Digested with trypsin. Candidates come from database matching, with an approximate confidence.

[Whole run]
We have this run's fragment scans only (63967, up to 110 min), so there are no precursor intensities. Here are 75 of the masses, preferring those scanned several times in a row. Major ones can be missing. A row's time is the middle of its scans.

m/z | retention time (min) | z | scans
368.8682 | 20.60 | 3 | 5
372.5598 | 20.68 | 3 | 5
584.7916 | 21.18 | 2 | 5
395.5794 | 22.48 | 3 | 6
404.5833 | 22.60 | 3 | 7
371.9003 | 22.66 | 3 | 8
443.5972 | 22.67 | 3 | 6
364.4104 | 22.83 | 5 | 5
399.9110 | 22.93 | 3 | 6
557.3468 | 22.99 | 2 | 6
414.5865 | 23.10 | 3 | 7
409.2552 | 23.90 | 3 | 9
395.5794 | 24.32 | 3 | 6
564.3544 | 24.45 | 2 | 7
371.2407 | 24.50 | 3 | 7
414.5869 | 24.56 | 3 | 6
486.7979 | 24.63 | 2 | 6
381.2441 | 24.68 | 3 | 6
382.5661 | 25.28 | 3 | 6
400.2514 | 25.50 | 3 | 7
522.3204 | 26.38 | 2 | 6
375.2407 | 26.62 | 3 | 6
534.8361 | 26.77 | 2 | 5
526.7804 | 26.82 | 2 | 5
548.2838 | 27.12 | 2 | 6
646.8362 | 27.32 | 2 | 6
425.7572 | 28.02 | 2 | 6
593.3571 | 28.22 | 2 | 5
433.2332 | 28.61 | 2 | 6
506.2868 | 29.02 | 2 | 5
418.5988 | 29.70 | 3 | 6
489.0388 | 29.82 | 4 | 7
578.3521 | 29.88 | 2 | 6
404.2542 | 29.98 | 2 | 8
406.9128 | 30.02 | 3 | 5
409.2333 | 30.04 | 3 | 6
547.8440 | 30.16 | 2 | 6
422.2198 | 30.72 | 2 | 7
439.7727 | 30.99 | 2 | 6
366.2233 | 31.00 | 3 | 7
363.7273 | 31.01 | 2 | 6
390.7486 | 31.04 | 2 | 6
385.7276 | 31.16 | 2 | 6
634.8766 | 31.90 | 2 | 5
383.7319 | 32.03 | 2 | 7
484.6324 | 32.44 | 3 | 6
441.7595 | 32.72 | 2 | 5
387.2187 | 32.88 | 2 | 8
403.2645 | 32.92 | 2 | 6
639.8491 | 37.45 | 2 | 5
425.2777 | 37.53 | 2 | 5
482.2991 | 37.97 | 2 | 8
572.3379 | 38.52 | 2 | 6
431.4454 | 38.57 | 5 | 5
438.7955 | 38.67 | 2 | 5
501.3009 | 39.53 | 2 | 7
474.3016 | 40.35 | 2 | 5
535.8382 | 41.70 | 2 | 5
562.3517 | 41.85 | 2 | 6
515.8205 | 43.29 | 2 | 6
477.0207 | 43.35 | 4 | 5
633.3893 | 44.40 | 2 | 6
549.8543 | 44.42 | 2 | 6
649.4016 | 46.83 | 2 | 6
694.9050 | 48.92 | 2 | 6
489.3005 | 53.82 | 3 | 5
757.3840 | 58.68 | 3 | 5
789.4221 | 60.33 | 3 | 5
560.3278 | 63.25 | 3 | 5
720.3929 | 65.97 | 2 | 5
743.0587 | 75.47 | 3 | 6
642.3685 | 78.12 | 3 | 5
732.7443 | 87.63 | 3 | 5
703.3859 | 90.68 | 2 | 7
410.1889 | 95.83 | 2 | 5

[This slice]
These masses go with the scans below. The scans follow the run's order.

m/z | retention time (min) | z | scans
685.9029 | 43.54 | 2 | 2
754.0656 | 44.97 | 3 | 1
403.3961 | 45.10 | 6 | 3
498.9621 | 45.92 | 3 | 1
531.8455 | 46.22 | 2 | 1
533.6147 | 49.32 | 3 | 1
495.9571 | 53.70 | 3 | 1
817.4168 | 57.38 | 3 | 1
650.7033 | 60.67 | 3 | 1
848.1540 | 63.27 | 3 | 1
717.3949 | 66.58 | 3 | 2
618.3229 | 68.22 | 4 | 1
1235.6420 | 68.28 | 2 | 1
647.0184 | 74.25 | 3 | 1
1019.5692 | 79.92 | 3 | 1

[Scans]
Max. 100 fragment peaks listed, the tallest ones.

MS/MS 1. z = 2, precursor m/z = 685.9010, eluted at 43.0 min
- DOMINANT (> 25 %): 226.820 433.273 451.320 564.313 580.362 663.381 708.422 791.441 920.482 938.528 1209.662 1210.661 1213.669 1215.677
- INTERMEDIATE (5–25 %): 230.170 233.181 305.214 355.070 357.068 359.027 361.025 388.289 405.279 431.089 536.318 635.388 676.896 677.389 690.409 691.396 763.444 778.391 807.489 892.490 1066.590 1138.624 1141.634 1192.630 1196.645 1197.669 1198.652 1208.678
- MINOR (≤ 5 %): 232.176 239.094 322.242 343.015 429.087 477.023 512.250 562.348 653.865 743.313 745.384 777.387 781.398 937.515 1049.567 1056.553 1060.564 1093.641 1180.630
Peak identities: none
Suggested sequence: no peptide assigned

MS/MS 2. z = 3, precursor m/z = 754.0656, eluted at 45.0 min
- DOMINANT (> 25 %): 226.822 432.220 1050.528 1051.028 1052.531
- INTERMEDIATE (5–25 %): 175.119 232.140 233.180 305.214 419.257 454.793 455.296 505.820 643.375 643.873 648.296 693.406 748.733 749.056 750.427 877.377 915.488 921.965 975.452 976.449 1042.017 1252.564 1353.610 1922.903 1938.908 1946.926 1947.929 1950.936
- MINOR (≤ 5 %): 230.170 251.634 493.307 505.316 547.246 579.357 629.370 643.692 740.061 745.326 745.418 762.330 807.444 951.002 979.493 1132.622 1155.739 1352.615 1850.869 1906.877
Peak identities:
y1	175.12
y2	232.14
cleaved tag	305.21
b1	419.26
y4	432.22
b3++	454.79
b3++ M+1	455.30
b4++	505.32
y5	547.25
b6++	643.38
y6	648.30
y7	762.33
y9	975.45
y9 M+1	976.45
y12	1352.62
Suggested sequence: (tmtpro)-NGK(tmtpro)TFEVNNTDAEGR (99%)

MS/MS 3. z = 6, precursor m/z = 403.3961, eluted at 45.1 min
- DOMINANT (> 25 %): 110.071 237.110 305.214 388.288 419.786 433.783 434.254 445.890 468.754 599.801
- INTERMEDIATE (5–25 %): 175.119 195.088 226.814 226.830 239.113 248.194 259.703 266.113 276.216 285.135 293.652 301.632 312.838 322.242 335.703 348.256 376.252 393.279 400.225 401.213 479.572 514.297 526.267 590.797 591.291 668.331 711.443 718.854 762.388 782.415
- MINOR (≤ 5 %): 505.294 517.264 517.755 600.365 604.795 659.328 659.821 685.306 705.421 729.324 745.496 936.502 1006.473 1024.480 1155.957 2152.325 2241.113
Peak identities:
imm H	110.07
y1	175.12
internal TH	239.11
internal HF	285.14
cleaved tag	305.21
y7+++	312.84
y5++	335.70
y6++	400.23
y3	401.21
b2++	433.78
b1	434.25
y10+++	445.89
y7++	468.75
y11+++	479.57
y4	514.30
y12+++	517.26
y8-NH3++	517.76
y8++	526.27
y9-H2O++	590.80
y9-NH3++	591.29
y9++	599.80
y10-H2O++	659.33
y10-NH3++	659.82
y10++	668.33
y11++	718.85
y6-NH3	782.42
y7	936.50
Suggested sequence: (tmtpro)-EK(tmtpro)ITHFDHERIPER (99%)

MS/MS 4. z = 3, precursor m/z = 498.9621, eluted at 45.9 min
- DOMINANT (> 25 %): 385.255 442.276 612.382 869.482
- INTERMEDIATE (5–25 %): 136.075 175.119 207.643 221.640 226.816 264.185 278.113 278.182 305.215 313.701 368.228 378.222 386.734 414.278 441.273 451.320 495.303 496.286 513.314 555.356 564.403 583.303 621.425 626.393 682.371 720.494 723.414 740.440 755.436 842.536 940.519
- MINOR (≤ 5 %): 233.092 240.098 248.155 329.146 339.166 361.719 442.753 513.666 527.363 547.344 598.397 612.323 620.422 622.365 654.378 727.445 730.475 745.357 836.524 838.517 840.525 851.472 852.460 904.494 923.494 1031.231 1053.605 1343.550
Peak identities:
y1	175.12
b1++	221.64
b2++	278.18
cleaved tag	305.22
b3++	313.70
internal AEQ	329.15
y3-NH3	368.23
b4++	378.22
y3	385.26
a1	414.28
b1	442.28
y4-H2O	495.30
y4-NH3	496.29
y4	513.31
a2	527.36
b2	555.36
a3	598.40
y5	612.38
b3	626.39
y6-NH3	723.41
a4	727.45
y6	740.44
b4	755.44
y7-H2O	851.47
y7-NH3	852.46
y7	869.48
y8-NH3	923.49
y8	940.52
y9	1053.61
Suggested sequence: (tmtpro)-HLAEQVQPLR (99%)

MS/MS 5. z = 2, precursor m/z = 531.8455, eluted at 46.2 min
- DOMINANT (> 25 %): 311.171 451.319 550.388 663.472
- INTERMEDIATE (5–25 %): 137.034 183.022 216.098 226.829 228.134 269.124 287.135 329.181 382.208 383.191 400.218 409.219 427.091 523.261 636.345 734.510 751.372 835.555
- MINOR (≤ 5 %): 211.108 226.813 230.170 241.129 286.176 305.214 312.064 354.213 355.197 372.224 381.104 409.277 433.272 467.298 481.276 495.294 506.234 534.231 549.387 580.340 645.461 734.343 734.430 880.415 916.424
Peak identities:
b2-NH3	211.11
internal NT	216.10
b2	228.13
internal NTA-H2O	269.12
internal TAI	286.18
internal NTA	287.14
cleaved tag	305.21
b3-H2O	311.17
b3	329.18
a4	372.22
b4-H2O	382.21
b4-NH3	383.19
b4	400.22
y5-H2O++	409.28
y1	451.32
b5-H2O	495.29
y2	550.39
y3-H2O	645.46
y3	663.47
y4	734.51
y5	835.56
Suggested sequence: INTAIVK(tmtpro) (98%)

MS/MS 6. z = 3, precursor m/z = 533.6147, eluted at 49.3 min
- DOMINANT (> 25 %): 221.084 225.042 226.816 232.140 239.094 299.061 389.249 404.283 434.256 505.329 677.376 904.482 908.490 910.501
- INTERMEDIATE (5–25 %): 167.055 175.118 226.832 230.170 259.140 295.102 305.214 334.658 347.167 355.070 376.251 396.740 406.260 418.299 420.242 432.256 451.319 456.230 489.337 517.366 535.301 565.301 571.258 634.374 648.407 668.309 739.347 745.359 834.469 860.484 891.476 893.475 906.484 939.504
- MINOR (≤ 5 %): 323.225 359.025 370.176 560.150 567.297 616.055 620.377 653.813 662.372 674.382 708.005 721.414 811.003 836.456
Peak identities:
y1	175.12
cleaved tag	305.21
y6++	334.66
y7++	370.18
b1	404.28
y4	456.23
b2	517.37
y5	571.26
b3	648.41
y6	668.31
y7	739.35
b5	860.48
Suggested sequence: (tmtpro)-VIMPDAPDHGSR (90%)

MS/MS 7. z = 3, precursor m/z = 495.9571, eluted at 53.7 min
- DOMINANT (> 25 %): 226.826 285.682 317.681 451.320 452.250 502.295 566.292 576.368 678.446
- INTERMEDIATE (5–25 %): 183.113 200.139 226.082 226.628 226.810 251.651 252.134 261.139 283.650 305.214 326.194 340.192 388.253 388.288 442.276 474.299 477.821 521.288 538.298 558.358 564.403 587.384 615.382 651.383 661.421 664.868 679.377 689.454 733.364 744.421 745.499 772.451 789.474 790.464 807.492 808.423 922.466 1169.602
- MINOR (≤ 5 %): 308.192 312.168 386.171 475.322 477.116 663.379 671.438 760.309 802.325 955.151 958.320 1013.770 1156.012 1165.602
Peak identities:
cleaved tag	305.21
y1	451.32
b1	452.25
b2-CH4SO	502.30
a2	538.30
y2	564.40
b2	566.29
b3-CH4SO	615.38
a3	651.38
y3-NH3	661.42
y3	678.45
b3	679.38
b4-CH4SO	744.42
y4-H2O	789.47
y4-NH3	790.46
y4	807.49
b4	808.42
b5	922.47
Suggested sequence: (tmtpro)-M(ox)NIENLK(tmtpro) (95%)

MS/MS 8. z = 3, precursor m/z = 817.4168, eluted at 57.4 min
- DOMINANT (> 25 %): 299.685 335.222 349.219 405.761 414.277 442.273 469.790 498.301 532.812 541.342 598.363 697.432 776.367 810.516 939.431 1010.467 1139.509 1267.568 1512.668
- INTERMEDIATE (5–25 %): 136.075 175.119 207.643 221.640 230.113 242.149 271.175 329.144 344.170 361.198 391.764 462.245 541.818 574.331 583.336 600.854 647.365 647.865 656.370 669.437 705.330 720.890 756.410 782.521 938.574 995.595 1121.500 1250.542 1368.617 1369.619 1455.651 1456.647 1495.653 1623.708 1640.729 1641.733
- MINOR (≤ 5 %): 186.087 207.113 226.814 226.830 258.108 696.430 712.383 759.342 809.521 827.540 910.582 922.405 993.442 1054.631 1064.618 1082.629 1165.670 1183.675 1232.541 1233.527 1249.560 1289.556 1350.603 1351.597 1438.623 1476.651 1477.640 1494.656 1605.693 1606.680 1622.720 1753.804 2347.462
Peak identities:
imm Y	136.08
y1	175.12
internal QG	186.09
b1++	221.64
internal TQ	230.11
internal LQ	242.15
internal QE	258.11
b2++	271.18
b3++	299.69
internal QEA	329.14
y2-NH3	344.17
b4++	349.22
y2	361.20
b5++	405.76
a1	414.28
b1	442.27
y3	462.25
b6++	469.79
b7++	498.30
b8-H2O++	532.81
b2	541.34
b8++	541.82
b9-H2O++	583.34
b3	598.36
b10-H2O++	647.37
b10-H2O++ M+1	647.87
b10++	656.37
a4	669.44
b4	697.43
y5	705.33
b11-NH3++	712.38
b11++	720.89
b12++	756.41
y6-NH3	759.34
y6	776.37
a5	782.52
b5	810.52
a6	910.58
y7-NH3	922.41
b6	938.57
y7	939.43
y8-NH3	993.44
b7	995.60
y8	1010.47
a8	1054.63
b8-H2O	1064.62
b8	1082.63
y9-H2O	1121.50
y9	1139.51
b9-H2O	1165.67
b9	1183.68
y10-H2O	1249.56
y10-NH3	1250.54
y10	1267.57
y11-H2O	1350.60
y11-NH3	1351.60
y11	1368.62
y11 M+1	1369.62
y12-NH3	1438.62
y12	1455.65
y12 M+1	1456.65
y13-H2O	1494.66
y13-NH3	1495.65
y13	1512.67
y14-H2O	1622.72
y14-NH3	1623.71
y14	1640.73
y14 M+1	1641.73
y15	1753.80
Suggested sequence: (tmtpro)-HVGVLQGSTQEAYANETWR (99%)

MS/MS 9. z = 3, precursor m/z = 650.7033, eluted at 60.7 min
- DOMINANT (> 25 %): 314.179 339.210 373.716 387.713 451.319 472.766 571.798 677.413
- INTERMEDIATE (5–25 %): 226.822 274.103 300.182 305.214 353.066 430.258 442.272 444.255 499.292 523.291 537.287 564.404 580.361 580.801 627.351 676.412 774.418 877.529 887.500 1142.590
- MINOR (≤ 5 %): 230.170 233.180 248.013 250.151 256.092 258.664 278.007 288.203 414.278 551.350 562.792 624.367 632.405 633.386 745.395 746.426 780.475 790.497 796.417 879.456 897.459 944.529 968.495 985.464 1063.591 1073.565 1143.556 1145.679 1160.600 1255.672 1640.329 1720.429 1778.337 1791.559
Peak identities:
b2++	250.15
internal GES-H2O	256.09
internal GES	274.10
cleaved tag	305.21
b3++	314.18
y3++	339.21
b4++	387.71
a1	414.28
y5-H2O++	430.26
b1	442.27
b5++	444.26
y1	451.32
b6++	472.77
b2	499.29
y7-H2O++	523.29
b7++	537.29
b8-H2O++	571.80
y2	580.36
b8++	580.80
b3	627.35
y3	677.41
a4	746.43
b4	774.42
y4	790.50
y5	877.53
b5	887.50
b6	944.53
y7	1063.59
b7	1073.57
b8-H2O	1142.59
b8	1160.60
b9-H2O	1255.67
Suggested sequence: (tmtpro)-HGQFLGESLPEK(tmtpro) (99%)

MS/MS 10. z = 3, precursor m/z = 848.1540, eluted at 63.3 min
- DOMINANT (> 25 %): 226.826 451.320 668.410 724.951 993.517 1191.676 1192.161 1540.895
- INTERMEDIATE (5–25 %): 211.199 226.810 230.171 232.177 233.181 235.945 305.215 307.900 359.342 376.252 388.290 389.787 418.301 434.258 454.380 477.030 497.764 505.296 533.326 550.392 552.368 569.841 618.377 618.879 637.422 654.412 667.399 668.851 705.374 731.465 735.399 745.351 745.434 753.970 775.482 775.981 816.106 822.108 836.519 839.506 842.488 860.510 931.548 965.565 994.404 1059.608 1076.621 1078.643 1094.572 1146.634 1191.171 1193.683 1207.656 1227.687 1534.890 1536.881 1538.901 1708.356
Peak identities:
cleaved tag	305.22
b1	418.30
y1	451.32
b2	533.33
y2	552.37
b6++	618.88
y3	667.40
b7++	668.41
b4	705.37
b8++	724.95
b9++	775.48
b9++ M+1	775.98
precursor-NH3+++	842.49
y6	993.52
y7	1094.57
y8	1207.66
Suggested sequence: (tmtpro)-IDGN(deam)K(tmtpro)VVLTPNDDTK(tmtpro) (98%)

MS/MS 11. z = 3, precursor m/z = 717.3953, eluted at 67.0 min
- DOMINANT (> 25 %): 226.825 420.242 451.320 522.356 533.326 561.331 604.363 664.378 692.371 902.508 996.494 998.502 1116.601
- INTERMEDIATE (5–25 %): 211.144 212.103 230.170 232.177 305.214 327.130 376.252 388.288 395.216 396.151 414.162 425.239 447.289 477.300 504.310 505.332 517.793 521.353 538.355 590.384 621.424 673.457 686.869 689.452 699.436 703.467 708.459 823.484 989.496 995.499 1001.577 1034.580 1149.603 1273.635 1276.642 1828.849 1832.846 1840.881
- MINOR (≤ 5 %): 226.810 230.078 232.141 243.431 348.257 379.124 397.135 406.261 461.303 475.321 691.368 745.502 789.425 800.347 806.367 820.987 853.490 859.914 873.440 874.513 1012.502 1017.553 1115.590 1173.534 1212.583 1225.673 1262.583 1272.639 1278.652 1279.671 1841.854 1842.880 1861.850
Peak identities:
internal PL	211.14
internal PN	212.10
internal ND	230.08
cleaved tag	305.21
internal DPN	327.13
a1	348.26
b1	376.25
internal PNDS	414.16
internal PLVD	425.24
b2	447.29
y1	451.32
b3	504.31
y2-NH3	505.33
y7++	517.79
y2	522.36
b4	561.33
y3	621.42
a5	664.38
b5	692.37
y4	708.46
b6	789.43
y5	823.48
a7	874.51
b7	902.51
b8	1001.58
y7-NH3	1017.55
y7	1034.58
b9	1116.60
y8	1149.60
Suggested sequence: (tmtpro)-AAGGMPLVDPNDSVAK(tmtpro) (99%)

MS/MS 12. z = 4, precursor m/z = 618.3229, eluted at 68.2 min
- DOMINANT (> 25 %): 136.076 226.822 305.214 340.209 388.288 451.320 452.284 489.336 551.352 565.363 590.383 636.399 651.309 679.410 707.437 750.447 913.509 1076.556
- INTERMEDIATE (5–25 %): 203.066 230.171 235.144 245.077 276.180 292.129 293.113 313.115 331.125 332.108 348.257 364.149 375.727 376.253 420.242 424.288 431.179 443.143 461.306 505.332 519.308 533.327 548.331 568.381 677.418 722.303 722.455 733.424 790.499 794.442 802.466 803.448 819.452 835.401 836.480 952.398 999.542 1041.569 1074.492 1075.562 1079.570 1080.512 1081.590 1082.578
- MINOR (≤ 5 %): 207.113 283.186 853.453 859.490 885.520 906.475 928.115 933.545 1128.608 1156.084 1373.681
Peak identities:
imm Y	136.08
internal SD	203.07
internal DE	245.08
y2++	283.19
internal YQ	292.13
internal YE	293.11
cleaved tag	305.21
internal QSD-H2O	313.12
internal QSD	331.13
internal SDE	332.11
internal YEA	364.15
a1	424.29
internal SDEV	431.18
y1	451.32
b1	452.28
y2-NH3	548.33
b2	551.35
y2	565.36
y3	636.40
b3	679.41
y4	707.44
a4	722.46
b4-NH3	733.42
b4	750.45
y5-NH3	819.45
y5	836.48
a5	885.52
b5	913.51
y6	999.54
b6	1041.57
y7-NH3	1081.59
b7	1128.61
Suggested sequence: (tmtpro)-FVQAYQSDEVYEAANK(tmtpro) (99%)

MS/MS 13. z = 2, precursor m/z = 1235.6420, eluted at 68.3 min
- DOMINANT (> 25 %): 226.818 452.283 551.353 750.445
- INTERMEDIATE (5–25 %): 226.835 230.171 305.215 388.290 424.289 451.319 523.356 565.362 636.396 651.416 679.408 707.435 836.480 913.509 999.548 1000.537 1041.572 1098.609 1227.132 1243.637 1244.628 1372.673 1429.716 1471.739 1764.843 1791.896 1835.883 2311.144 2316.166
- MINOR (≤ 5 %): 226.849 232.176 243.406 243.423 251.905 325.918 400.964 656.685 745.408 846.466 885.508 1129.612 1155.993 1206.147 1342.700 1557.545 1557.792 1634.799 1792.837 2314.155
Same neutral mass as scan 12, in a different charge state and at about the same time. Shared peaks include scan 12's b5, b6, y1, y2, y3, y4, y5 and y6.
Peak identities:
cleaved tag	305.22
a1	424.29
y1	451.32
b1	452.28
a2	523.36
b2	551.35
y2	565.36
y3	636.40
a3	651.42
b3	679.41
y4	707.44
b4	750.45
y5	836.48
b5	913.51
y6	999.55
b6	1041.57
y7	1098.61
precursor-NH3++	1227.13
b8	1243.64
y9	1342.70
b9	1372.67
y10	1429.72
b10	1471.74
y11	1557.79
b11	1634.80
y13	1791.90
Suggested sequence: (tmtpro)-FVQAYQSDEVYEAANK(tmtpro) (99%)

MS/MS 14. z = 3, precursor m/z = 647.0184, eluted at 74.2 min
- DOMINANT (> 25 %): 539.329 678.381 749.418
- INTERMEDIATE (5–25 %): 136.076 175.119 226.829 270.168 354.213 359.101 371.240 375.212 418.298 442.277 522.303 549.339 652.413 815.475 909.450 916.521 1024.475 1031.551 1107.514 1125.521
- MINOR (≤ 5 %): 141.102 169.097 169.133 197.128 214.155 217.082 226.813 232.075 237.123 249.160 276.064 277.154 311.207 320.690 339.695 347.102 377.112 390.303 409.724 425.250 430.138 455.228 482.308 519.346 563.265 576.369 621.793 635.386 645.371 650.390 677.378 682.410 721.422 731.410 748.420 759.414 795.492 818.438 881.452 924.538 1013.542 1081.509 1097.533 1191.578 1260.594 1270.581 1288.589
Peak identities: none
Suggested sequence: unidentified

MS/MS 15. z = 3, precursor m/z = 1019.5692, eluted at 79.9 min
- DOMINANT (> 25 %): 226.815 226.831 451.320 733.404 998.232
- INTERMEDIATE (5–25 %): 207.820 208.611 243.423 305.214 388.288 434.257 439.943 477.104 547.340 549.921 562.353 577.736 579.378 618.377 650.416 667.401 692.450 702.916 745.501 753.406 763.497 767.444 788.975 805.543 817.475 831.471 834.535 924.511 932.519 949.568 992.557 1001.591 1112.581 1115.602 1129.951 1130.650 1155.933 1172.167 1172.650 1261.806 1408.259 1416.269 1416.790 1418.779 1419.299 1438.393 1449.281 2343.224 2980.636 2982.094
Peak identities:
cleaved tag	305.21
b1	434.26
y1	451.32
b2	547.34
y2-NH3	562.35
y2	579.38
b3	618.38
y3	650.42
b7++	667.40
b8++	702.92
b4	733.40
y10-H2O++	753.41
y4	763.50
b9++	767.44
b10++	831.47
y5	834.54
b11++	924.51
y6	949.57
precursor-CH4SO+++	998.23
Suggested sequence: (tmtpro)-EIADPAK(tmtpro)AEQWM(ox)LDALAQK(tmtpro) (50%) / (tmtpro)-EIADPAK(tmtpro)AEQWM(ox)IDALAQK(tmtpro) (50%)

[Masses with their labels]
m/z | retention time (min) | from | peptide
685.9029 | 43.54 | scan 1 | unlabelled
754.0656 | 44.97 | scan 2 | (tmtpro)-NGK(tmtpro)TFEVNNTDAEGR
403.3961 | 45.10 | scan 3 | (tmtpro)-EK(tmtpro)ITHFDHERIPER
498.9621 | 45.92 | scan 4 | (tmtpro)-HLAEQVQPLR
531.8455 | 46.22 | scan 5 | INTAIVK(tmtpro)
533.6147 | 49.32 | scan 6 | (tmtpro)-VIMPDAPDHGSR
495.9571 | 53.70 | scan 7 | (tmtpro)-M(ox)NIENLK(tmtpro)
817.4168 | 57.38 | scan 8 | (tmtpro)-HVGVLQGSTQEAYANETWR
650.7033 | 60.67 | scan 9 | (tmtpro)-HGQFLGESLPEK(tmtpro)
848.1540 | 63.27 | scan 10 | (tmtpro)-IDGN(deam)K(tmtpro)VVLTPNDDTK(tmtpro)
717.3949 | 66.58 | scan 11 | (tmtpro)-AAGGMPLVDPNDSVAK(tmtpro)
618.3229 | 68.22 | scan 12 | (tmtpro)-FVQAYQSDEVYEAANK(tmtpro)
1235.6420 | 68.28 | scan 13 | (tmtpro)-FVQAYQSDEVYEAANK(tmtpro)
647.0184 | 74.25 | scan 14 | unlabelled
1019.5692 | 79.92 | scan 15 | (tmtpro)-EIADPAK(tmtpro)AEQWM(ox)LDALAQK(tmtpro) (I or L uncertain)